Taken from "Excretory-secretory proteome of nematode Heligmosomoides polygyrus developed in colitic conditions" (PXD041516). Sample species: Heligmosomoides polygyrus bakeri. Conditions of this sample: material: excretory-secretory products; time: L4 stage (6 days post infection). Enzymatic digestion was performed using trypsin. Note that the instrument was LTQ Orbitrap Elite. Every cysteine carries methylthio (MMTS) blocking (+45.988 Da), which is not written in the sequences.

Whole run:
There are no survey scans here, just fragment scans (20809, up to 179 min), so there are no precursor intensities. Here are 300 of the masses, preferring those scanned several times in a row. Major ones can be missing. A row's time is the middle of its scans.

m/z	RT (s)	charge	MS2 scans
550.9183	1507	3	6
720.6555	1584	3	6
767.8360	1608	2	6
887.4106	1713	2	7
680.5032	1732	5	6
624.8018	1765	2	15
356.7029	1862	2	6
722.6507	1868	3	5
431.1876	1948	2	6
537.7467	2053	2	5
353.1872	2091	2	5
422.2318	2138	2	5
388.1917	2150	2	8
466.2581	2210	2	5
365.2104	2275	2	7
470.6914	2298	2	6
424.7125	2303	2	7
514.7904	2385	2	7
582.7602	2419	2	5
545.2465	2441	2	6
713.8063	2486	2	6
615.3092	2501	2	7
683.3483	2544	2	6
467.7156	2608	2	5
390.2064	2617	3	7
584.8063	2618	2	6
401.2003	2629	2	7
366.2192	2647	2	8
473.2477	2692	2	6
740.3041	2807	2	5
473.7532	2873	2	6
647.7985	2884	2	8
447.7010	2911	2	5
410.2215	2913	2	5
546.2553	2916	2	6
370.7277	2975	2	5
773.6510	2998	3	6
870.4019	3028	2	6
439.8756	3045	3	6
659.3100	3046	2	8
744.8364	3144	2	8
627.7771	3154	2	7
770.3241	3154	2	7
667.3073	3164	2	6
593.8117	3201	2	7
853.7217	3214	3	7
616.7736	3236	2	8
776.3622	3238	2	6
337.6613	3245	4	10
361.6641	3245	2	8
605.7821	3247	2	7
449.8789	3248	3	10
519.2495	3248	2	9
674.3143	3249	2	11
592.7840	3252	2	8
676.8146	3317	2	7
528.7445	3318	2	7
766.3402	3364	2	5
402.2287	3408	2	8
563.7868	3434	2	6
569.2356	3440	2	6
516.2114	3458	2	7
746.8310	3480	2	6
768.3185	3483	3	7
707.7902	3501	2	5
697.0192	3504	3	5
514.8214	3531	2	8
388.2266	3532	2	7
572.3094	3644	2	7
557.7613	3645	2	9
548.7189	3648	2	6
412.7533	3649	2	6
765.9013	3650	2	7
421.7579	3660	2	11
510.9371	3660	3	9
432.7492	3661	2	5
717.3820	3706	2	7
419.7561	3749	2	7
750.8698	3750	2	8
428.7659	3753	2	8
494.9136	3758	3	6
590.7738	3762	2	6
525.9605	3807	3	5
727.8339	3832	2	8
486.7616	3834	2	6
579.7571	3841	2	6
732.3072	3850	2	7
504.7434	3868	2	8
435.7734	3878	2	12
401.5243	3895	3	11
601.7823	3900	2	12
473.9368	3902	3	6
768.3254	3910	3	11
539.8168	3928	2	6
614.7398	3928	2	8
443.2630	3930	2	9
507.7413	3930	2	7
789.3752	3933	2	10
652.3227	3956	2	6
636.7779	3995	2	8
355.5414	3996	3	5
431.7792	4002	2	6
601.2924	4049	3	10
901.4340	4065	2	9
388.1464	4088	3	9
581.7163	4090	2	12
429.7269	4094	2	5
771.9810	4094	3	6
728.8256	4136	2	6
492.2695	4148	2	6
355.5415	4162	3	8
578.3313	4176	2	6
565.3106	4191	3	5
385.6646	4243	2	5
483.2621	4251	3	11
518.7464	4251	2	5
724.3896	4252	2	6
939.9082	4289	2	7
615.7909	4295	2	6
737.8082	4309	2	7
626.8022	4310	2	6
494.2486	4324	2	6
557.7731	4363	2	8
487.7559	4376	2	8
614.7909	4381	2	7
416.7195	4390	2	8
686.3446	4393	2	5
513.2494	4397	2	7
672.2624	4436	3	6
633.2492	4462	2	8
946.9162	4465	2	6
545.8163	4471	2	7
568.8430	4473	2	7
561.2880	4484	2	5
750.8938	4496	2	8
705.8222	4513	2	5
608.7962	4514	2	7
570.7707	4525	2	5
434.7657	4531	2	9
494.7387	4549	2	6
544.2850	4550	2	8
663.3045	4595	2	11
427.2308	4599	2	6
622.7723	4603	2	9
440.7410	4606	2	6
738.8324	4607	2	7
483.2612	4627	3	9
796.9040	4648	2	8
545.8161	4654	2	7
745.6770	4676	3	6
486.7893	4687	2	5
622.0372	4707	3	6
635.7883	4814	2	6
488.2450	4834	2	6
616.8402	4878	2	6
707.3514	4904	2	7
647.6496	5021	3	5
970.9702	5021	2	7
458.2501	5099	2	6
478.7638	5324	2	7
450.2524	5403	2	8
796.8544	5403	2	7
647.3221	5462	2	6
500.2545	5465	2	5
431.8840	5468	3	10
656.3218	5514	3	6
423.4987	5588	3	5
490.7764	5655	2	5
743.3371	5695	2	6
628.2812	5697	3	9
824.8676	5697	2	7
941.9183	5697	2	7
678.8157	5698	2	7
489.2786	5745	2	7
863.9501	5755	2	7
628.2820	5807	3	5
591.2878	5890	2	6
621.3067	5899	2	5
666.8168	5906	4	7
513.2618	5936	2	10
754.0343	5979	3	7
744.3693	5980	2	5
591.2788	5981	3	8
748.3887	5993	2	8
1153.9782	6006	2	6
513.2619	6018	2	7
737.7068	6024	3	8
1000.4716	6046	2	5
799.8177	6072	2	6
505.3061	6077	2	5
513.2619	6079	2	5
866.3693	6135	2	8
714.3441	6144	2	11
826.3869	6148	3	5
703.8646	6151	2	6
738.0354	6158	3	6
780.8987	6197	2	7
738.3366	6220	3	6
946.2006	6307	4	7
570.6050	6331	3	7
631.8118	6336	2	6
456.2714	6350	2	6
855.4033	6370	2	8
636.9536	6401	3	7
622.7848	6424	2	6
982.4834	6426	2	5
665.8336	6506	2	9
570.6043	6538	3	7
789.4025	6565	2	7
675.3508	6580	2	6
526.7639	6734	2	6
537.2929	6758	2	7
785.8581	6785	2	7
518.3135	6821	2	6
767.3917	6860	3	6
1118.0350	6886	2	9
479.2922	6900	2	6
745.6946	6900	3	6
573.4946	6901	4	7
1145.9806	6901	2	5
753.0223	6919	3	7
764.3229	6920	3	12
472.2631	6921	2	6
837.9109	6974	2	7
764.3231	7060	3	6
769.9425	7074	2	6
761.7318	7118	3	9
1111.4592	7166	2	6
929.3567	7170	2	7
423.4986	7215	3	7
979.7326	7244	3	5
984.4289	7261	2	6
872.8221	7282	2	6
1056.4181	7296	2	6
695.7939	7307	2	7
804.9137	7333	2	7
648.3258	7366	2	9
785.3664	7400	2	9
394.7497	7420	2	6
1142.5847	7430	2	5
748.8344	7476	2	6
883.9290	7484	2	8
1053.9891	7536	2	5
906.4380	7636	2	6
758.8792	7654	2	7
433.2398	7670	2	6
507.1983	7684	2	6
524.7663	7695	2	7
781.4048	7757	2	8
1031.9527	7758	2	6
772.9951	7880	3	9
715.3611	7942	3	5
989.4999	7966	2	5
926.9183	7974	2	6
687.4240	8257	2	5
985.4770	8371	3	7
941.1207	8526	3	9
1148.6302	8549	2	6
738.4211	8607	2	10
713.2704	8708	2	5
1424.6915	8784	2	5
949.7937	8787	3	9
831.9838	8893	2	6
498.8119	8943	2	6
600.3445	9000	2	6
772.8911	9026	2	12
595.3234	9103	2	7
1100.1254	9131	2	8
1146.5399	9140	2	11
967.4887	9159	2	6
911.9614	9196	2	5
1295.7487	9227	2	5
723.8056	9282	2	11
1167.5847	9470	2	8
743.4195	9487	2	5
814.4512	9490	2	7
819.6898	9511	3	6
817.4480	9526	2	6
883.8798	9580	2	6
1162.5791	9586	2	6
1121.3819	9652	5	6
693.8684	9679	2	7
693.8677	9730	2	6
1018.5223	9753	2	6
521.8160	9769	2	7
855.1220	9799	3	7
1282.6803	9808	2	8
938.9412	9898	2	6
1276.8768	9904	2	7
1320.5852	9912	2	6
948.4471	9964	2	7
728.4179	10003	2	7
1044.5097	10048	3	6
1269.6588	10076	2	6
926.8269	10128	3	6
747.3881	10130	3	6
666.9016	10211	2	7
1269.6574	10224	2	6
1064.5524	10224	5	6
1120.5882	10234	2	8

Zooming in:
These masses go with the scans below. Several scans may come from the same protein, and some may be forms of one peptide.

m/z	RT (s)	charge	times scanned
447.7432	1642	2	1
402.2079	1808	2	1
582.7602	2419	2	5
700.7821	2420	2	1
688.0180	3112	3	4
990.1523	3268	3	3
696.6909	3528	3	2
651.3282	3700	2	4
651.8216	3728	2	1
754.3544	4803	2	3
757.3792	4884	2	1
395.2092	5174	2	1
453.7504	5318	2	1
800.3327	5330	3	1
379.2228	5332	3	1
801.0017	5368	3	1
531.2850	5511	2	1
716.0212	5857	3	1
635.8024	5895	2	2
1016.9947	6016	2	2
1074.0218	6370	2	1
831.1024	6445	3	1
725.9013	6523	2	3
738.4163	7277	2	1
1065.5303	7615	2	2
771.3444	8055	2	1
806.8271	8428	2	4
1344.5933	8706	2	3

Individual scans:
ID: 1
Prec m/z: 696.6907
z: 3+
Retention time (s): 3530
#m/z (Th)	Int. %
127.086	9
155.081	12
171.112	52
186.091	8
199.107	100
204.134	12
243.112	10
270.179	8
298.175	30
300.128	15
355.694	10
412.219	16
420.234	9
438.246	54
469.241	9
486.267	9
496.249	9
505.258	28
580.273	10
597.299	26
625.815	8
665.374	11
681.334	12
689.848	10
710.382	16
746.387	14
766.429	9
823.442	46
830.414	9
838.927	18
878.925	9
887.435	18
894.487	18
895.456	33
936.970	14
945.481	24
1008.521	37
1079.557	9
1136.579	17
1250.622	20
Identified fragments:
y(2): 204.134
y(4): 438.246
y(6): 665.374
y(8): 823.442
y(9): 894.487
y(10): 1008.521
y(11): 1079.557
y(12): 1136.579
y(13): 1250.622
y(13)^2+: 625.815
y(14)^2+: 689.848
y(15)^2+: 746.387
y(17)^2+: 838.927
y(19)^2+: 945.481
b(2): 199.107
b(3): 298.175
b(4): 412.219
b(5): 469.241
b(6): 597.299
b(7): 710.382
y(4)-H2O: 420.234
y(10)-NH3^2+: 496.249
y(14)-NH3^2+: 681.334
y(17)-NH3^2+: 830.414
y(18)-NH3^2+: 887.435
y(19)-NH3^2+: 936.970
b(6)-NH3: 580.273
a(2): 171.112
a(3): 270.179
internal-NGQ: 300.128
Match: [Delta:H(2)C(2)]-TAVNGQLQNGANAGTNLPHGK
ID confidence: fairly confident

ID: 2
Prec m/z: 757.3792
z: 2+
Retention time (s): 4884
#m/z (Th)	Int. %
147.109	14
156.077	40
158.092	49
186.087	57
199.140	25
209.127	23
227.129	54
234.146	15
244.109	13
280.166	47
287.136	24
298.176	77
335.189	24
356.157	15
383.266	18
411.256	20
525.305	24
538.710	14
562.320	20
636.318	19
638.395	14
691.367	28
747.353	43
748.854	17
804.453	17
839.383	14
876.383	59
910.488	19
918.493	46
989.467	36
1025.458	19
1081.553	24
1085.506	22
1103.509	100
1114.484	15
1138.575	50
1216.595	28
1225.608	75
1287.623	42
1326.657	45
Identified fragments:
y(2): 234.146
y(3): 335.189
y(5): 562.320
y(6): 691.367
y(7): 804.453
y(8): 918.493
y(9): 1081.553
y(10): 1138.575
y(11): 1225.608
y(12): 1326.657
b(2): 186.087
b(3): 287.136
b(4)-H2O: 356.157
a(2): 158.092
Match: NATSGYNLENLTSK at M+2
ID confidence: fairly confident

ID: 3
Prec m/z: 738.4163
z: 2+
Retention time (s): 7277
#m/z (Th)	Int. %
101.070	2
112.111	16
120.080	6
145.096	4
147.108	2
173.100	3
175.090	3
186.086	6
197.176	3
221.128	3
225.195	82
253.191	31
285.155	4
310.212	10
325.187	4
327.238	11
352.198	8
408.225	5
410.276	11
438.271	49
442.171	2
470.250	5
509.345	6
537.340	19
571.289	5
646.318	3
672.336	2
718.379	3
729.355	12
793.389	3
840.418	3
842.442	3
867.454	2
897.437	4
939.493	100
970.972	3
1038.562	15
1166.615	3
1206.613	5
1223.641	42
Identified fragments:
y(3): 408.225
y(4): 571.289
y(5): 672.336
y(6): 729.355
y(7): 842.442
y(8): 939.493
y(8)^2+: 470.250
y(9): 1038.562
y(10): 1166.615
y(11): 1223.641
b(2): 253.191
b(3): 310.212
b(4): 438.271
b(5): 537.340
y(11)-NH3: 1206.613
a(1): 112.111
a(2): 225.195
a(4): 410.276
a(5): 509.345
internal-GQ: 186.086
internal-GQV: 285.155
internal-QVP: 325.187
internal-PIGTYN: 646.318
Imm-Q: 101.070
Imm-F: 120.080
Match: [Delta:H(2)C(2)]-LIGQVPIGTYNFK
ID confidence: fairly confident

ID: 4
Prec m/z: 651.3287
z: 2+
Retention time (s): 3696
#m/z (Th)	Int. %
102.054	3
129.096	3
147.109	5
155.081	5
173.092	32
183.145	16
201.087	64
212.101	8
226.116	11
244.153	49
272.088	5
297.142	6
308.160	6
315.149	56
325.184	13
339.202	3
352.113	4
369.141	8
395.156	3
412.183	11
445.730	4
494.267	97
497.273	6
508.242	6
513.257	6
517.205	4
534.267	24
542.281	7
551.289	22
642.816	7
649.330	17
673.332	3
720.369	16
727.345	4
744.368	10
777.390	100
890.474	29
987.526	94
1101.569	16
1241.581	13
Identified fragments:
y(6): 649.330
y(7): 720.369
y(8): 777.390
y(9): 890.474
y(10): 987.526
y(10)^2+: 494.267
y(11): 1101.569
y(11)^2+: 551.289
b(2): 201.087
b(4): 412.183
b(4)-NH3: 395.156
b(5)-NH3: 508.242
a(2): 173.092
precursor-NH3^2+: 642.816
internal-NP: 212.101
internal-PLGA: 339.202
Imm-E: 102.054
Match: AENPLGANGYAPK
ID confidence: confident

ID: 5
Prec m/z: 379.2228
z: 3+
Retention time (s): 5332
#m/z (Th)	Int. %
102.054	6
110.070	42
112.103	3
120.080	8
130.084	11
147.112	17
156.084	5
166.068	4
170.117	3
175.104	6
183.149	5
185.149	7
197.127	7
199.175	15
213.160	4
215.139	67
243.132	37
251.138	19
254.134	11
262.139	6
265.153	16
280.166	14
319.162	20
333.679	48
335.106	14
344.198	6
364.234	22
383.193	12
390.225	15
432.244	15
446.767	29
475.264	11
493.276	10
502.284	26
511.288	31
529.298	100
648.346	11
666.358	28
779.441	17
Identified fragments:
y(1): 147.112
y(2): 262.139
y(3): 319.162
y(4): 432.244
y(5): 529.298
y(5)^2+: 265.153
y(6): 666.358
y(6)^2+: 333.679
y(7): 779.441
y(7)^2+: 390.225
y(8)^2+: 446.767
y(9)^2+: 511.288
b(2): 243.132
y(6)-H2O: 648.346
y(9)-H2O^2+: 502.284
a(2): 215.139
internal-LLH: 364.234
internal-PLGD: 383.193
internal-ELLH: 493.276
Imm-E: 102.054
Imm-H: 110.070
Match: LELLHPLGDK at M+1
ID confidence: confident

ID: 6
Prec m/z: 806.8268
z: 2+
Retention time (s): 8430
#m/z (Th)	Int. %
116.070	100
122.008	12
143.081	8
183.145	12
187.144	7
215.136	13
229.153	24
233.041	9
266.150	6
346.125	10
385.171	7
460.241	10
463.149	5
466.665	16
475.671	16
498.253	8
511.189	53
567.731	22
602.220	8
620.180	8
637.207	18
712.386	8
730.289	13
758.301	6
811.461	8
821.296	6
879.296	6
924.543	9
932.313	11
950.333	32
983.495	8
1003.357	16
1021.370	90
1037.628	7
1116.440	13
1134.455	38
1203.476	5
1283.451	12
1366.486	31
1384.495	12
Identified fragments:
y(1): 116.070
y(2): 229.153
b(2): 143.081
b(7): 637.207
b(9): 821.296
b(10): 950.333
b(11): 1021.370
b(12): 1134.455
b(13): 1283.451
b(14): 1384.495
b(7)-NH3: 620.180
b(10)-H2O: 932.313
b(11)-H2O: 1003.357
b(12)-H2O: 1116.440
b(14)-H2O: 1366.486
internal-PSEA: 385.171
internal-PSEAL: 498.253
Match: AAGSSCNPSEALCTLP
ID confidence: confident

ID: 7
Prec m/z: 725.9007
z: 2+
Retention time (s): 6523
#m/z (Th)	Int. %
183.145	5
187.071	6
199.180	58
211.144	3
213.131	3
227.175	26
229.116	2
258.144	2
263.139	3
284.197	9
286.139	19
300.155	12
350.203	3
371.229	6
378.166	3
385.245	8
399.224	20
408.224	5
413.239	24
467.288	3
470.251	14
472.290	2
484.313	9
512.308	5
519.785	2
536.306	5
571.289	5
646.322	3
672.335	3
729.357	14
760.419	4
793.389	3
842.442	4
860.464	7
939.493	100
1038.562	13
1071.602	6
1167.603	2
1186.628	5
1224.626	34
Against scan 3, this peptide measures about 25.03 Da lighter. Shared peaks include scan 3's y(3), y(4), y(5), y(6), y(7), y(8), y(8)^2+ and y(9). Moved by the same mass: scan 3's b(4) to 413.239, b(5) to 512.308.
Identified fragments:
y(3): 408.224
y(4): 571.289
y(5): 672.335
y(6): 729.357
y(7): 842.442
y(8): 939.493
y(8)^2+: 470.251
y(9): 1038.562
y(9)^2+: 519.785
y(10): 1167.603
y(11): 1224.626
b(2): 227.175
b(3): 284.197
b(4): 413.239
b(5): 512.308
a(2): 199.180
a(4): 385.245
a(5): 484.313
internal-GQ[Deamidated]: 187.071
internal-PI: 211.144
internal-GQ[Deamidated]V: 286.139
internal-IGQ[Deamidated]: 300.155
internal-IGQ[Deamidated]V: 399.224
internal-PIGTYN: 646.322
Match: LIGQ[Deamidated]VPIGTYNFK
ID confidence: confident

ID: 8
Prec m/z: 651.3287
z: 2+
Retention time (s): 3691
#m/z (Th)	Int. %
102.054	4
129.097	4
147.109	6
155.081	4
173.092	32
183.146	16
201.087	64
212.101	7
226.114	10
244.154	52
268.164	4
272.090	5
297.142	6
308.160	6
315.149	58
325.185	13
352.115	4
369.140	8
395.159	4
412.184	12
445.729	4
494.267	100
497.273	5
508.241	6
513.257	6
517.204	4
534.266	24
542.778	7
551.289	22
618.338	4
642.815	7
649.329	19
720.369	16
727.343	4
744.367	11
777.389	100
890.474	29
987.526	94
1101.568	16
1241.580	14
Same precursor as scan 4 and at about the same time. Shared peaks include that scan's y(6), y(7), y(8), y(9), y(10), y(10)^2+, y(11) and y(11)^2+.
Identified fragments:
y(6): 649.329
y(7): 720.369
y(8): 777.389
y(9): 890.474
y(10): 987.526
y(10)^2+: 494.267
y(11): 1101.568
y(11)^2+: 551.289
b(2): 201.087
b(4): 412.184
y(11)-NH3^2+: 542.778
b(4)-NH3: 395.159
b(5)-NH3: 508.241
a(2): 173.092
precursor-NH3^2+: 642.815
internal-NP: 212.101
internal-PLG: 268.164
internal-NPL: 325.185
Imm-E: 102.054
Match: AENPLGANGYAPK
ID confidence: confident

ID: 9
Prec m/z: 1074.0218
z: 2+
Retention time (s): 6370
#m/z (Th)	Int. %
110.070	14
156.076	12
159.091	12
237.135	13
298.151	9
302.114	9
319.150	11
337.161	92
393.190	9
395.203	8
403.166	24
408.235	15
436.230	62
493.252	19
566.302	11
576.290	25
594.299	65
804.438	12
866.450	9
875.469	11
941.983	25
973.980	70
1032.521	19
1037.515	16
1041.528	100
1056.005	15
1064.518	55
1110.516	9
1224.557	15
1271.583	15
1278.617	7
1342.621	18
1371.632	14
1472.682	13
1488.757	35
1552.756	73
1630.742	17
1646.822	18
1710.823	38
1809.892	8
Identified fragments:
y(11): 1271.583
y(12): 1342.621
y(14): 1552.756
y(16): 1710.823
y(17): 1809.892
y(18)^2+: 973.980
b(3): 337.161
b(4): 436.230
b(5): 493.252
b(6): 594.299
b(8): 804.438
b(9): 875.469
y(12)-CH4SO: 1278.617
y(14)-CH4SO: 1488.757
y(16)-CH4SO: 1646.822
y(18)-CH4SO^2+: 941.983
b(3)-H2O: 319.150
b(6)-H2O: 576.290
a(4): 408.235
a(6): 566.302
precursor-CH4SO^2+: 1041.528
precursor-H2O^2+: 1064.518
internal-HV: 237.135
internal-HVGT: 395.203
Imm-H: 110.070
Imm-W: 159.091
Match: AQHVGTPIASFTQM[Oxidation]AWAASR at M+1
ID confidence: leaning
Alternative assignments: AQHVGTPIASFTQMAW[Oxidation]AASR at M+1 [doubtful]

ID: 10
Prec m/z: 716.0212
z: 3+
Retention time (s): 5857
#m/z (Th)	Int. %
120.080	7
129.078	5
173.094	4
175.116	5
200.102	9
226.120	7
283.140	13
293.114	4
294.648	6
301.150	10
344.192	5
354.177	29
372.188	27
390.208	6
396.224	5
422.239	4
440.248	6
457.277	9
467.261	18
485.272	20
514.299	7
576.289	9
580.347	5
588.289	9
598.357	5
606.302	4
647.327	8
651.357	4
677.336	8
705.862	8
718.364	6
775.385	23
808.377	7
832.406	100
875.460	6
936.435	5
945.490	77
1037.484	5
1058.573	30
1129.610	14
Identified fragments:
y(1): 175.116
y(5): 606.302
y(6): 677.336
y(7): 808.377
y(8): 936.435
y(9): 1037.484
b(2): 200.102
y(5)-H2O: 588.289
y(5)-H2O^2+: 294.648
b(6)-H2O: 576.289
Imm-F: 120.080
Match: AQHVGTPIASFTQMAW[Oxidation]AASR
ID confidence: doubtful

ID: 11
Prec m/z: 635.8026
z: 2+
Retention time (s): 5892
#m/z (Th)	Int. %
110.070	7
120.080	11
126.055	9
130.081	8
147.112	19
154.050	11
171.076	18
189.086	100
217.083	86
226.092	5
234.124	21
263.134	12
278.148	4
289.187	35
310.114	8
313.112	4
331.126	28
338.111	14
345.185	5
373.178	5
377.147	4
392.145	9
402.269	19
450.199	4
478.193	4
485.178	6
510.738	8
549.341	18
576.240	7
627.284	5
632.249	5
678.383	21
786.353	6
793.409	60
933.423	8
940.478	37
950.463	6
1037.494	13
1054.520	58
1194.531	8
Identified fragments:
y(1): 147.112
y(3): 289.187
y(4): 402.269
y(5): 549.341
y(6): 678.383
y(7): 793.409
y(8): 940.478
y(9): 1054.520
b(2): 217.083
b(3): 331.126
b(4): 478.193
y(9)-NH3: 1037.494
b(3)-H2O: 313.112
a(2): 189.086
a(4): 450.199
precursor-NH3^2+: 627.284
internal-NFD: 377.147
internal-FDE: 392.145
Imm-F: 120.080
Match: SENFDEFLAAK
ID confidence: confident

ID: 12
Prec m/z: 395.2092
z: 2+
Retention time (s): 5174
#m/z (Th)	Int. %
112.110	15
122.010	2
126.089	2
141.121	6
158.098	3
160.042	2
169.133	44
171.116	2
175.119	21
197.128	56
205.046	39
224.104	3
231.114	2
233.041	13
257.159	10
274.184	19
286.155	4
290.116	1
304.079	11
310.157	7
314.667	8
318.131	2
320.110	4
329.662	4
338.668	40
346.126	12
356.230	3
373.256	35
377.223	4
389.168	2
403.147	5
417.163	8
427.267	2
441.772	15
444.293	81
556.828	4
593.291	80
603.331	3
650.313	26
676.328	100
Identified fragments:
y(1): 175.119
y(3): 373.256
y(4): 444.293
y(5): 593.291
y(6): 650.313
b(2): 197.128
b(3): 346.126
b(4): 417.163
y(2)-NH3: 257.159
y(3)-NH3: 356.230
y(4)-NH3: 427.267
a(1): 112.110
a(2): 169.133
a(3): 318.131
a(4): 389.168
internal-CAV: 320.110
Match: [Delta:H(2)C(2)]-LGCAVVR
ID confidence: fairly confident

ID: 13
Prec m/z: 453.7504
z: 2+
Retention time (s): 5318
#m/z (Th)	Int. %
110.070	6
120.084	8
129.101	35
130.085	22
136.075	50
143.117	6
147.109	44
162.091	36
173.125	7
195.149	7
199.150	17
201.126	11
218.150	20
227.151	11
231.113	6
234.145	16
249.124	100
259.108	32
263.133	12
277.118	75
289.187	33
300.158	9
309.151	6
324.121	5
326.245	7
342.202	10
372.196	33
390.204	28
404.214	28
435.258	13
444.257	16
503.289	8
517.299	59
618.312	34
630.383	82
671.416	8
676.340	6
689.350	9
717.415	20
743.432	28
Identified fragments:
y(2): 218.150
y(3): 289.187
y(4): 404.214
y(5): 517.299
y(6): 630.383
y(7): 717.415
b(2): 277.118
b(3): 390.204
b(4): 503.289
b(5): 618.312
b(6): 689.350
y(1)-H2O: 129.101
y(1)-NH3: 130.085
y(2)-NH3: 201.126
b(2)-H2O: 259.108
b(3)-H2O: 372.196
a(1): 162.091
a(2): 249.124
internal-LDA: 300.158
internal-LLD: 342.202
Imm-Y: 136.075
Match: [Delta:H(2)C(2)]-YSLLDAAK
ID confidence: fairly confident

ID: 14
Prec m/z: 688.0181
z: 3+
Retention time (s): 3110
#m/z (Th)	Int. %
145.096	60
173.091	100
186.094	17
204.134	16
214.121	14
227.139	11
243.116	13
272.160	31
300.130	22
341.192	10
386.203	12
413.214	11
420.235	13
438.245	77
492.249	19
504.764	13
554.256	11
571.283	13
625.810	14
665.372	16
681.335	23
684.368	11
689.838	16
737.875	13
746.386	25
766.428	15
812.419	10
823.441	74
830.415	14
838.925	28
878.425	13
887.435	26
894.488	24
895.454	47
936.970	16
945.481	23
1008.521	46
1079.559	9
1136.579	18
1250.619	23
Compared with scan 1, the neutral mass is about 26.02 Da lighter. The peaks in common include that scan's y(11), y(12), y(13), y(13)^2+, y(14)^2+, y(15)^2+, y(17)^2+ and y(19)^2+. Moved by the same mass: that scan's b(2) to 173.091, b(3) to 272.160, b(4) to 386.203, b(6) to 571.283, b(7) to 684.368.
Identified fragments:
y(2): 204.134
y(3): 341.192
y(4): 438.245
y(6): 665.372
y(8): 823.441
y(10): 1008.521
y(10)^2+: 504.764
y(11): 1079.559
y(12): 1136.579
y(13): 1250.619
y(13)^2+: 625.810
y(14)^2+: 689.838
y(15)^2+: 746.386
y(17)^2+: 838.925
y(19)^2+: 945.481
b(2): 173.091
b(3): 272.160
b(4): 386.203
b(6): 571.283
b(7): 684.368
b(8): 812.419
y(4)-H2O: 420.235
y(14)-NH3^2+: 681.335
y(15)-NH3^2+: 737.875
y(17)-NH3^2+: 830.415
y(18)-NH3^2+: 887.435
y(19)-NH3^2+: 936.970
b(6)-NH3: 554.256
a(2): 145.096
internal-NGQ: 300.130
internal-NGQL: 413.214
Match: TAVNGQLQNGANAGTNLPHGK
ID confidence: confident

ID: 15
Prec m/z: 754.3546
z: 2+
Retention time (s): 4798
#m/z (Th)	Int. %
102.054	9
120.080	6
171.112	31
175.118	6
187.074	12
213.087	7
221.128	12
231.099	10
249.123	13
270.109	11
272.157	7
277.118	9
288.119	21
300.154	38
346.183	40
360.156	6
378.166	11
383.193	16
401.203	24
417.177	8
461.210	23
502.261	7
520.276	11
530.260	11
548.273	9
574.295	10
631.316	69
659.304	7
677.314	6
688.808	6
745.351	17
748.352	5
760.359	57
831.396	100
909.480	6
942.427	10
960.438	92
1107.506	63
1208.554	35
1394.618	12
Identified fragments:
y(1): 175.118
y(3): 346.183
y(4): 461.210
y(5): 574.295
y(6): 631.316
y(7): 760.359
y(8): 831.396
y(9): 960.438
y(10): 1107.506
y(11): 1208.554
y(13): 1394.618
b(2): 171.112
b(3): 300.154
b(4): 401.203
b(5): 548.273
b(6): 677.314
b(7): 748.352
y(9)-H2O: 942.427
y(13)-H2O^2+: 688.808
b(4)-H2O: 383.193
b(5)-H2O: 530.260
b(6)-H2O: 659.304
a(3): 272.157
a(5): 520.276
precursor-H2O^2+: 745.351
internal-ET-H2O: 213.087
internal-TF-CO: 221.128
internal-ET: 231.099
internal-TF: 249.123
internal-GET-H2O: 270.109
internal-FE: 277.118
internal-GET: 288.119
internal-ETF-H2O: 360.156
internal-ETF: 378.166
Imm-E: 102.054
Imm-F: 120.080
Match: LGETFEAEGLDGNR
ID confidence: confident

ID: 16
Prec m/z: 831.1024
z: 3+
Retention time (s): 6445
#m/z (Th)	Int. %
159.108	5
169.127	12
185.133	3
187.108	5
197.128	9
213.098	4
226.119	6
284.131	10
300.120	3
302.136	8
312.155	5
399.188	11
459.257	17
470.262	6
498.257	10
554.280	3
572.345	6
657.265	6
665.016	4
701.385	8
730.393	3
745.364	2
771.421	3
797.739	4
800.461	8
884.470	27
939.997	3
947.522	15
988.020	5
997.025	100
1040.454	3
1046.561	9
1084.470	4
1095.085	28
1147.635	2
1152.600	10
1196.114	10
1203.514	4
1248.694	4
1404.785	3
Identified fragments:
y(4): 459.257
y(5): 572.345
y(6): 701.385
y(7): 800.461
y(8): 947.522
y(10): 1147.635
y(11): 1248.694
y(13): 1404.785
y(14)^2+: 771.421
y(16)^2+: 884.470
y(18)^2+: 997.025
y(19)^2+: 1046.561
y(20)^2+: 1095.085
y(20)^3+: 730.393
y(21)^2+: 1152.600
y(22)^2+: 1196.114
b(2): 187.108
b(3): 302.136
b(4): 399.188
b(5): 498.257
y(18)-H2O^2+: 988.020
a(5): 470.262
internal-PV: 197.128
internal-PQ: 226.119
internal-SDP: 300.120
internal-DPV: 312.155
Match: VSDPVPQPEHGVTTVFVELPNTK at M+1
ID confidence: confident

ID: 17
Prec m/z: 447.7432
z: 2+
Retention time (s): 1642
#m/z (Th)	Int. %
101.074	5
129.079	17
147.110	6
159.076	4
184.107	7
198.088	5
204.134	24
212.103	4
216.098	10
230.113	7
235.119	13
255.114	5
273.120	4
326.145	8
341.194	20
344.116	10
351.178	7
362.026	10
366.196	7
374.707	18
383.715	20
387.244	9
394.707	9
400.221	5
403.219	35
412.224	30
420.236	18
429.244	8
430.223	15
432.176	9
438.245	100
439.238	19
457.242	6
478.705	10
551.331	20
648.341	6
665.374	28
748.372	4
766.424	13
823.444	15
Against scan 14, this peptide measures about 1167.56 Da lighter. Shared peaks include scan 14's y(2), y(3), y(4), y(6) and y(8).
Identified fragments:
y(2): 204.134
y(3): 341.194
y(4): 438.245
y(5): 551.331
y(6): 665.374
y(7): 766.424
y(7)^2+: 383.715
y(8): 823.444
y(8)^2+: 412.224
b(3): 230.113
b(5): 457.242
b(8): 748.372
y(4)-H2O: 420.236
y(6)-NH3: 648.341
y(7)-H2O^2+: 374.707
y(8)-H2O^2+: 403.219
b(3)-H2O: 212.103
b(4)-H2O: 326.145
a(5): 429.244
internal-GT: 159.076
internal-TN-H2O: 198.088
internal-TN: 216.098
internal-PH: 235.119
internal-GTN: 273.120
Match: AGTNLPHGK
ID confidence: confident

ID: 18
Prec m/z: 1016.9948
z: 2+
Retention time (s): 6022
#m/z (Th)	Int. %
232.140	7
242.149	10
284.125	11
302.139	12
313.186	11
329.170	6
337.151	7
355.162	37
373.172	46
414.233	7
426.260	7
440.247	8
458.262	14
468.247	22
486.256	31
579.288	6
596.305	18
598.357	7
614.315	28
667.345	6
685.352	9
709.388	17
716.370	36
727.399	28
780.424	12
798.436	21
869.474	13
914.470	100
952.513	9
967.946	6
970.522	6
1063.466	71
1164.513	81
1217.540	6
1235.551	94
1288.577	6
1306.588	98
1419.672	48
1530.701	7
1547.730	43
Identified fragments:
y(2): 232.140
y(7): 716.370
y(9): 914.470
y(10): 1063.466
y(11): 1164.513
y(12): 1235.551
y(13): 1306.588
y(14): 1419.672
y(15): 1547.730
b(4): 373.172
b(5): 486.256
b(6): 614.315
b(7): 727.399
b(8): 798.436
b(9): 869.474
b(10): 970.522
y(12)-H2O: 1217.540
y(13)-H2O: 1288.577
y(15)-NH3: 1530.701
b(3)-H2O: 284.125
b(4)-H2O: 355.162
b(5)-H2O: 468.247
b(6)-H2O: 596.305
b(7)-H2O: 709.388
b(8)-H2O: 780.424
b(10)-H2O: 952.513
a(5): 458.262
internal-IQ: 242.149
internal-AIQ: 313.186
internal-TAIQ: 414.233
Match: EATAIQLAATCPTPSTQAGR
ID confidence: confident

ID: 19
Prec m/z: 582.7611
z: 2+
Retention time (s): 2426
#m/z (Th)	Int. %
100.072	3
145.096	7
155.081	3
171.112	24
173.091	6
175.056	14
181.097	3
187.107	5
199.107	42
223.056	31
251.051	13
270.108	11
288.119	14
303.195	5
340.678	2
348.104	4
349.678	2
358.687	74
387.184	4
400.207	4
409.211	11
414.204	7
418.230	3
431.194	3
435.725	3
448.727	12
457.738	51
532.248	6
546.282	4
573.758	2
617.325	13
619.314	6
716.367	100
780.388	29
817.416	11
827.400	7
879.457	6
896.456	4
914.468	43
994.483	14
Identified fragments:
y(6): 619.314
y(7): 716.367
y(7)^2+: 358.687
y(8): 817.416
y(8)^2+: 409.211
y(9): 914.468
y(9)^2+: 457.738
b(2): 251.051
b(3): 348.104
y(8)-H2O^2+: 400.207
y(9)-H2O: 896.456
a(2): 223.056
precursor-H2O^2+: 573.758
internal-PT-CO: 171.112
internal-PT-H2O: 181.097
internal-PT: 199.107
internal-TPST: 387.184
Match: TCPTPSTQAGR
ID confidence: fairly confident

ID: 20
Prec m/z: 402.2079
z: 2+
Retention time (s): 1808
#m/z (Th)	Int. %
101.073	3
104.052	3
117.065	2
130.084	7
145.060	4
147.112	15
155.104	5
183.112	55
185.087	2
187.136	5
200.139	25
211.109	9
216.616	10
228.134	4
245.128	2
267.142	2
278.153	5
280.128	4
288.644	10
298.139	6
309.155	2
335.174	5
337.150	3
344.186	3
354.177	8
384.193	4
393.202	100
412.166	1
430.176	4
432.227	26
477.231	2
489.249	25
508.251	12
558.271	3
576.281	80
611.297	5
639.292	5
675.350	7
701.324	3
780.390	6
Identified fragments:
y(1): 147.112
y(2): 278.153
y(3): 335.174
y(4): 432.227
y(4)^2+: 216.616
y(5): 489.249
y(5)^2+: 245.128
y(6): 576.281
y(6)^2+: 288.644
y(7): 675.350
b(2): 228.134
y(1)-NH3: 130.084
y(6)-H2O: 558.271
y(6)-NH3^2+: 280.128
b(2)-NH3: 211.109
b(3)-NH3: 298.139
b(4)-H2O: 354.177
b(6)-H2O: 508.251
b(7)-H2O: 639.292
a(1): 101.073
a(2): 200.139
precursor-H2O^2+: 393.202
internal-SG-CO: 117.065
internal-SG: 145.060
Imm-M: 104.052
Match: QVSGPGMK
ID confidence: confident

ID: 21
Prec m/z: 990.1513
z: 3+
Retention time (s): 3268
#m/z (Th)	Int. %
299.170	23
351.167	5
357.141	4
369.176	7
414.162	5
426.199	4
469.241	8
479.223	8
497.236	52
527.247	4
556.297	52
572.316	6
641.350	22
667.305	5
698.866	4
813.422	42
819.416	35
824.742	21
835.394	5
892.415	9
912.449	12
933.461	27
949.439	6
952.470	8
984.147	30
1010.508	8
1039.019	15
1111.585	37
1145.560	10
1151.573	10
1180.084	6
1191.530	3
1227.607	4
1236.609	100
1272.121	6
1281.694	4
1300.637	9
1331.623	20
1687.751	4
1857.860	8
Identified fragments: none made
Match: unidentified

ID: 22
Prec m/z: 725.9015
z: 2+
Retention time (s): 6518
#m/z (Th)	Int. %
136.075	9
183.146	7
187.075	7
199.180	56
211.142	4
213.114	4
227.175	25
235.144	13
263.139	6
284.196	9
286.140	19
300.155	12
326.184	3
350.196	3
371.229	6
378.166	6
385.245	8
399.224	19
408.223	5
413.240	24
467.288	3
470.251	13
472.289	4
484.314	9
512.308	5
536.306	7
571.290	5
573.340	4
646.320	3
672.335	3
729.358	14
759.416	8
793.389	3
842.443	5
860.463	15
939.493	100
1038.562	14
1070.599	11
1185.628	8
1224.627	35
Same precursor as scan 7 and at about the same time. Shared peaks include scan 7's y(4), y(5), y(6), y(7), y(8), y(8)^2+, y(9) and y(11).
Identified fragments:
y(3): 408.223
y(4): 571.290
y(5): 672.335
y(6): 729.358
y(7): 842.443
y(8): 939.493
y(8)^2+: 470.251
y(9): 1038.562
y(11): 1224.627
b(2): 227.175
b(3): 284.196
b(4): 413.240
b(5): 512.308
a(2): 199.180
a(4): 385.245
a(5): 484.314
internal-GQ[Deamidated]V: 286.140
internal-IGQ[Deamidated]: 300.155
internal-IGQ[Deamidated]V: 399.224
internal-PIGTYN: 646.320
Imm-Y: 136.075
Match: LIGQ[Deamidated]VPIGTYNFK
ID confidence: confident

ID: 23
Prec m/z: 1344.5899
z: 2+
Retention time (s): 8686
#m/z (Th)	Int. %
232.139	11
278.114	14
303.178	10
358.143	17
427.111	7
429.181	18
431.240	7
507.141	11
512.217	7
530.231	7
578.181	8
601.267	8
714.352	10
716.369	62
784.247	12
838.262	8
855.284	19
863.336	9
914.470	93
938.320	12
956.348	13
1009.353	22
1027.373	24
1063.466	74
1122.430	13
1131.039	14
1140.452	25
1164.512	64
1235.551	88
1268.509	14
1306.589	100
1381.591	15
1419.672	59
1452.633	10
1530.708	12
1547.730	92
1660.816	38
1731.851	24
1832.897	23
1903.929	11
Identified fragments:
y(2): 232.139
y(3): 303.178
y(4): 431.240
y(7): 716.369
y(9): 914.470
y(10): 1063.466
y(11): 1164.512
y(12): 1235.551
y(13): 1306.589
y(14): 1419.672
y(15): 1547.730
y(16): 1660.816
y(17): 1731.851
y(18): 1832.897
y(19): 1903.929
y(22)^2+: 1131.039
b(2): 278.114
b(3): 427.111
b(6): 784.247
b(7): 855.284
b(9): 1027.373
b(10): 1140.452
b(11): 1268.509
b(12): 1381.591
b(13): 1452.633
y(15)-NH3: 1530.708
b(4)-NH3: 507.141
b(7)-NH3: 838.262
b(8)-H2O: 938.320
b(9)-H2O: 1009.353
internal-PME: 358.143
internal-PMEA: 429.181
internal-PMEAT: 530.231
internal-PMEATA: 601.267
Match: YNCPMEATAIQLAATCPTPSTQAGR at M+1
ID confidence: confident

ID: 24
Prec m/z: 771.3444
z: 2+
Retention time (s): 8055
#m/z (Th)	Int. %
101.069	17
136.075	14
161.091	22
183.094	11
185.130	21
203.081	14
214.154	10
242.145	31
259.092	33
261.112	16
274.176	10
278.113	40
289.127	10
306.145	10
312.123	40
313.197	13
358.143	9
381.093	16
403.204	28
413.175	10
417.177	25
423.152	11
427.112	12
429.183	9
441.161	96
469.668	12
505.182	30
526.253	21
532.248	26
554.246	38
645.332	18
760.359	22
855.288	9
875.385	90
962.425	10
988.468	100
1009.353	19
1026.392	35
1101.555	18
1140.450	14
Identified fragments:
y(2): 161.091
y(3): 274.176
b(2): 278.113
b(3): 427.112
b(7): 855.288
b(10): 1140.450
b(9)-H2O: 1009.353
Imm-Q: 101.069
Imm-Y: 136.075
Match: YNCPMEATAIQLAA
ID confidence: fairly confident

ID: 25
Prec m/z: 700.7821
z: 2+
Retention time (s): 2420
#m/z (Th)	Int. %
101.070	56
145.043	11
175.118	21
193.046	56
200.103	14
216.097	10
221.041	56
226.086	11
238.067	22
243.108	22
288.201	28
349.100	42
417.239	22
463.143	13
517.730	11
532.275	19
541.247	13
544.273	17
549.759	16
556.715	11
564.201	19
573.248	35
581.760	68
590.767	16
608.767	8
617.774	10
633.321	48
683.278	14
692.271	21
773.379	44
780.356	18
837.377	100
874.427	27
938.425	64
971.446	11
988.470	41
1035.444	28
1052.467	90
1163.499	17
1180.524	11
Identified fragments:
y(1): 175.118
y(2): 288.201
y(4): 532.275
y(5): 633.321
y(6): 780.356
y(7): 837.377
y(8): 938.425
y(9): 1052.467
y(10): 1180.524
y(10)^2+: 590.767
b(2): 221.041
b(3): 349.100
b(4): 463.143
y(7)-CH4SO: 773.379
y(8)-CH4SO: 874.427
y(9)-CH4SO: 988.470
y(9)-NH3: 1035.444
y(9)-H2O^2+: 517.730
y(10)-NH3: 1163.499
y(10)-H2O^2+: 581.760
y(11)-NH3^2+: 617.774
a(2): 193.046
precursor-NH3^2+: 692.271
internal-AQ: 200.103
internal-NT: 216.097
internal-QN: 243.108
Imm-Q: 101.070
Match: CAQNTGM[Oxidation]TDELR
ID confidence: confident

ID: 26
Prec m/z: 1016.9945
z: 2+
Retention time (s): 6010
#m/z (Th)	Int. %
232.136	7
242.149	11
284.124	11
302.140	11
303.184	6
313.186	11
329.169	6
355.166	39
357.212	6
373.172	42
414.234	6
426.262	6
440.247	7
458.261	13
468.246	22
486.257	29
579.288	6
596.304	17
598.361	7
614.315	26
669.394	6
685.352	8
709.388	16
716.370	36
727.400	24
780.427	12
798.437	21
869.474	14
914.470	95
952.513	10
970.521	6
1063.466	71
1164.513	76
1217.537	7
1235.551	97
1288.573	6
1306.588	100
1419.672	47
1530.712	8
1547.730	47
Same precursor as scan 18 and at about the same time. Recurring here: that scan's y(7), y(9), y(10), y(11), y(12), y(13), y(14) and y(15).
Identified fragments:
y(7): 716.370
y(9): 914.470
y(10): 1063.466
y(11): 1164.513
y(12): 1235.551
y(13): 1306.588
y(14): 1419.672
y(15): 1547.730
b(4): 373.172
b(5): 486.257
b(6): 614.315
b(7): 727.400
b(8): 798.437
b(9): 869.474
b(10): 970.521
y(12)-H2O: 1217.537
y(13)-H2O: 1288.573
y(15)-NH3: 1530.712
b(3)-H2O: 284.124
b(5)-H2O: 468.246
b(6)-H2O: 596.304
b(7)-H2O: 709.388
b(8)-H2O: 780.427
b(10)-H2O: 952.513
a(5): 458.261
internal-IQ: 242.149
internal-AIQ: 313.186
internal-ATAI: 357.212
internal-TAIQ: 414.234
Match: EATAIQLAATCPTPSTQAGR
ID confidence: confident

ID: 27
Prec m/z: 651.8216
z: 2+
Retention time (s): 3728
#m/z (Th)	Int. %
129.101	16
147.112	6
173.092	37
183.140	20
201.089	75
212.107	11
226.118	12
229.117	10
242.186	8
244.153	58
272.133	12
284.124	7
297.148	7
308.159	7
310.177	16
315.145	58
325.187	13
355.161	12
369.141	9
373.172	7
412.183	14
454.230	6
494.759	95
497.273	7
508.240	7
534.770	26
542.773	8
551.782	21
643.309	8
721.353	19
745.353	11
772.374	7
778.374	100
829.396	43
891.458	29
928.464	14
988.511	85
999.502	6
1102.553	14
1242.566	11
Relative to scan 4, the neutral mass is about 0.99 Da heavier. Shared peaks include that scan's b(2) and b(4). Shifted by that mass, divided by the ion's charge: scan 4's y(7) to 721.353, y(8) to 778.374, y(9) to 891.458, y(10) to 988.511, y(10)^2+ to 494.759.
Identified fragments:
y(1): 147.112
y(7): 721.353
y(8): 778.374
y(9): 891.458
y(10): 988.511
y(10)^2+: 494.759
y(11): 1102.553
y(11)^2+: 551.782
b(2): 201.089
b(4): 412.183
y(1)-H2O: 129.101
b(5)-NH3: 508.240
a(2): 173.092
precursor-NH3^2+: 643.309
internal-NPL: 325.187
internal-ENPL: 454.230
Match: AENPLGAN[Deamidated]GYAPK
ID confidence: fairly confident

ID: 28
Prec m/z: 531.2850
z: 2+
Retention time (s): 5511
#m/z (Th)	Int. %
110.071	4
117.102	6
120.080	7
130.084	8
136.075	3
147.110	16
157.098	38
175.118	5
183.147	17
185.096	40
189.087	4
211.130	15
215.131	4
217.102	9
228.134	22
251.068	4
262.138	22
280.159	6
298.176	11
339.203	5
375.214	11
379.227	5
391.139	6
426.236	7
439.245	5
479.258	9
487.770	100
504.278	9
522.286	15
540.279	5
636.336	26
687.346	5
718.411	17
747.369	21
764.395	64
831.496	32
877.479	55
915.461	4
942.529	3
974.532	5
Identified fragments:
y(2): 262.138
y(5): 636.336
y(6): 764.395
y(7): 877.479
y(7)^2+: 439.245
y(8): 974.532
y(8)^2+: 487.770
b(3): 298.176
b(4): 426.236
b(5): 540.279
b(6): 687.346
b(8): 915.461
y(1)-NH3: 130.084
y(4)-H2O: 504.278
y(6)-NH3: 747.369
y(8)-NH3^2+: 479.258
a(2): 157.098
internal-PIQ: 339.203
Imm-F: 120.080
Match: SPIQNFLDK
ID confidence: confident

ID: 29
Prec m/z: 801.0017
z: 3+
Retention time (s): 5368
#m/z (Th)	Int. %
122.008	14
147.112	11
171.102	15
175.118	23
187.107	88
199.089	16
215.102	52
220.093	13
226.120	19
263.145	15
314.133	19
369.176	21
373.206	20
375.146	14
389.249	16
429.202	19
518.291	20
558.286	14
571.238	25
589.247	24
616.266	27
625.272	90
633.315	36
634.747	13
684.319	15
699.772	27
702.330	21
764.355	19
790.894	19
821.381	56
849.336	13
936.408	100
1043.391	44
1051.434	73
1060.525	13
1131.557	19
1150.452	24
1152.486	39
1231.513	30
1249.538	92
Identified fragments:
y(1): 175.118
y(3): 389.249
y(4): 518.291
y(5): 633.315
y(6): 764.355
y(7): 821.381
y(8): 936.408
y(9): 1051.434
y(10): 1152.486
y(11): 1249.538
y(11)^2+: 625.272
y(12)^2+: 699.772
y(15)^2+: 849.336
b(2): 215.102
b(6): 589.247
b(7): 702.330
b(11): 1150.452
y(11)-H2O: 1231.513
y(11)-H2O^2+: 616.266
b(6)-H2O: 571.238
b(7)-H2O: 684.319
a(2): 187.107
internal-PTD: 314.133
Match: DVSGTEIQGNCPTDN[Deamidated]GMDETIR at M+2
ID confidence: fairly confident

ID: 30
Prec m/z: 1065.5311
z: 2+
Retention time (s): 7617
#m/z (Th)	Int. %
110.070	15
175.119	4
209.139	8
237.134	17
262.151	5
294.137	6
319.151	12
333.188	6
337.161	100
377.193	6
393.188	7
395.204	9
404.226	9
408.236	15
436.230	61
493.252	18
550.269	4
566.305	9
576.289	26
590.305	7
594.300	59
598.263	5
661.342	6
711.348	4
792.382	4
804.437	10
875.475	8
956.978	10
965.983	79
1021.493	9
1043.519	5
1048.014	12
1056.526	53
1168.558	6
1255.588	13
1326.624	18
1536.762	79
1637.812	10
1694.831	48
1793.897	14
Identified fragments:
y(1): 175.119
y(2): 262.151
y(3): 333.188
y(4): 404.226
y(5): 590.305
y(6): 661.342
y(7): 792.382
y(9): 1021.493
y(10): 1168.558
y(11): 1255.588
y(12): 1326.624
y(14): 1536.762
y(15): 1637.812
y(16): 1694.831
y(17): 1793.897
y(18)^2+: 965.983
b(3): 337.161
b(4): 436.230
b(5): 493.252
b(6): 594.300
b(8): 804.437
b(9): 875.475
y(13)-H2O^2+: 711.348
y(18)-H2O^2+: 956.978
b(3)-H2O: 319.151
b(6)-H2O: 576.289
a(4): 408.236
a(6): 566.305
precursor-H2O^2+: 1056.526
internal-HV-CO: 209.139
internal-HV: 237.134
internal-HVGT: 395.204
Imm-H: 110.070
Match: AQHVGTPIASFTQMAWAASR
ID confidence: confident

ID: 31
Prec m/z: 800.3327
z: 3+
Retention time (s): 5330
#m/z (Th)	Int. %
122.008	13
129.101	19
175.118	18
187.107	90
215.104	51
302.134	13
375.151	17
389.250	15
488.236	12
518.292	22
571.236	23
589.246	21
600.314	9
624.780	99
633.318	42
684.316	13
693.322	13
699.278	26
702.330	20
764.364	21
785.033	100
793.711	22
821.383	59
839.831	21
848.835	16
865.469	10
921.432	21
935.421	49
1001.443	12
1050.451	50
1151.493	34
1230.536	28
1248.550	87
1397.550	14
Identified fragments:
y(1): 175.118
y(3): 389.250
y(4): 518.292
y(5): 633.318
y(6): 764.364
y(7): 821.383
y(8): 935.421
y(9): 1050.451
y(10): 1151.493
y(11): 1248.550
y(11)^2+: 624.780
y(12): 1397.550
y(12)^2+: 699.278
y(15)^2+: 848.835
b(2): 215.104
b(3): 302.134
b(6): 589.246
b(7): 702.330
b(10): 1001.443
y(11)-H2O: 1230.536
y(15)-H2O^2+: 839.831
b(6)-H2O: 571.236
b(7)-H2O: 684.316
a(2): 187.107
internal-SGTE: 375.151
Match: DVSGTEIQGNCPTDNGMDETIR at M+1
ID confidence: tentative
Alternative assignments: DVSGTEIQGN[Deamidated]CPTDNGMDETIR [doubtful]; DVSGTEIQ[Deamidated]GNCPTDNGMDETIR [doubtful]

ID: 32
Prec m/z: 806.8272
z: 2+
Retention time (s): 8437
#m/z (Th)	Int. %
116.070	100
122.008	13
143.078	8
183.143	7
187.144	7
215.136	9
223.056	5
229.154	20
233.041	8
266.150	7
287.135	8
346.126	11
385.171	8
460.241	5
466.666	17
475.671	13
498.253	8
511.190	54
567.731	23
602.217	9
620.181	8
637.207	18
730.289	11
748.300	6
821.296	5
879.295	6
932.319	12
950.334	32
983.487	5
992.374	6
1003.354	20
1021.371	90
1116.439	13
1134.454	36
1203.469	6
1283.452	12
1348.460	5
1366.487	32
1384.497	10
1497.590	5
Same precursor as scan 6 and at about the same time. The peaks in common include scan 6's b(9), b(10), b(11), b(12), b(13), b(14), y(1) and y(2).
Identified fragments:
y(1): 116.070
y(2): 229.154
b(4): 287.135
b(7): 637.207
b(9): 821.296
b(10): 950.334
b(11): 1021.371
b(12): 1134.454
b(13): 1283.452
b(14): 1384.497
b(15): 1497.590
b(7)-NH3: 620.181
b(10)-H2O: 932.319
b(11)-H2O: 1003.354
b(12)-H2O: 1116.439
b(14)-H2O: 1366.487
internal-PSEA: 385.171
internal-PSEAL: 498.253
Match: AAGSSCNPSEALCTLP
ID confidence: confident

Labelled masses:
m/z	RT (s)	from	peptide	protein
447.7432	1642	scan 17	AGTNLPHGK	SCP domain-containing protein (A0A183FE39)
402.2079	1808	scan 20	QVSGPGMK	SCP domain-containing protein (A0A183FE39)
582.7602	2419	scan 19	TCPTPSTQAGR	SCP domain-containing protein (A0A183FE39)
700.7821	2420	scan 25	CAQNTGM[Oxidation]TDELR	SCP domain-containing protein (A0A183FE39)
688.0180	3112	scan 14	TAVNGQLQNGANAGTNLPHGK	SCP domain-containing protein (A0A183FE39)
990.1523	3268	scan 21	unknown	-
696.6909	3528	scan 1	[Delta:H(2)C(2)]-TAVNGQLQNGANAGTNLPHGK	SCP domain-containing protein (A0A183FE39)
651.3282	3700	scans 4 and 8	AENPLGANGYAPK	Venom allergen/ancylostoma secreted protein-like 10 (G4XWX9)
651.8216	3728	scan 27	AENPLGAN[Deamidated]GYAPK	Venom allergen/ancylostoma secreted protein-like 10 (G4XWX9)
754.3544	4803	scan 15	LGETFEAEGLDGNR	FABP domain-containing protein (A0A183FKC6)
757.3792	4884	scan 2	NATSGYNLENLTSK at M+2	FABP domain-containing protein (A0A183FKC6)
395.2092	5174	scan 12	[Delta:H(2)C(2)]-LGCAVVR	SCP domain-containing protein (A0A183FE39)
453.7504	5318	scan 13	[Delta:H(2)C(2)]-YSLLDAAK	Venom allergen/ancylostoma secreted protein-like 10 (G4XWX9)
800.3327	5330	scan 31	DVSGTEIQGNCPTDNGMDETIR at M+1 (uncertain)	Venom allergen/ancylostoma secreted protein-like 10 (G4XWX9)
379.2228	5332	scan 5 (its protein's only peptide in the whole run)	LELLHPLGDK at M+1	Methylmalonyl-CoA epimerase, mitochondrial (A0A183F608) (rests on one peptide)
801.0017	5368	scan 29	DVSGTEIQGNCPTDN[Deamidated]GMDETIR at M+2	Venom allergen/ancylostoma secreted protein-like 10 (G4XWX9)
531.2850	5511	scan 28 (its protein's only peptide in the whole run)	SPIQNFLDK	Methylmalonyl-CoA epimerase, mitochondrial (A0A183F608) (rests on one peptide)
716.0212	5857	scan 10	AQHVGTPIASFTQMAW[Oxidation]AASR (only a guess)	SCP domain-containing protein (A0A183FE39), if the peptide is right
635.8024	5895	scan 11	SENFDEFLAAK	FABP domain-containing protein (A0A183FKC6)
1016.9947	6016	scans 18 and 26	EATAIQLAATCPTPSTQAGR	SCP domain-containing protein (A0A183FE39)
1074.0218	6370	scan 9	AQHVGTPIASFTQM[Oxidation]AWAASR at M+1 (site uncertain)	SCP domain-containing protein (A0A183FE39)
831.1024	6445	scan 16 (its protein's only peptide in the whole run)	VSDPVPQPEHGVTTVFVELPNTK at M+1	Methylmalonyl-CoA epimerase, mitochondrial (A0A183F608) (rests on one peptide)
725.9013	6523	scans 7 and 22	LIGQ[Deamidated]VPIGTYNFK	SCP domain-containing protein (A0A183FE39)
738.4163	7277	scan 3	[Delta:H(2)C(2)]-LIGQVPIGTYNFK	SCP domain-containing protein (A0A183FE39)
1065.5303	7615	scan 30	AQHVGTPIASFTQMAWAASR	SCP domain-containing protein (A0A183FE39)
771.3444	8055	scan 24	YNCPMEATAIQLAA	SCP domain-containing protein (A0A183FE39)
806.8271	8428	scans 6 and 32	AAGSSCNPSEALCTLP	SCP domain-containing protein (A0A183FE39)
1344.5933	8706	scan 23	YNCPMEATAIQLAATCPTPSTQAGR at M+1	SCP domain-containing protein (A0A183FE39)

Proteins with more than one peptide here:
- Scans 1, 3, 6, 7, 9, 12, 14, 17, 18, 19, 20, 22, 23, 24, 25, 26, 30 and 32: 12 peptides of SCP domain-containing protein (HPBE_LOCUS4593, A0A183FE39). These scans cover residues 33-53, 236-247, 285-322, 342-349, 354-373, 375-381 and 434-449 of its 449 residues. Scan 10 may belong here too.
- Scans 2, 11 and 15: 3 peptides of FABP domain-containing protein (HPBE_LOCUS7581, A0A183FKC6). These scans cover residues 42-52, 74-87 and 97-110 of its 176 residues.
- Scans 4, 8, 13, 27, 29 and 31: 3 peptides of Venom allergen/ancylostoma secreted protein-like 10 (G4XWX9). These scans cover residues 28-49, 68-80 and 130-137 of its 257 residues.
- Scans 5, 16 and 28: 3 peptides of Methylmalonyl-CoA epimerase, mitochondrial (HPBE_LOCUS1601, A0A183F608). These scans cover residues 56-97 of its 159 residues.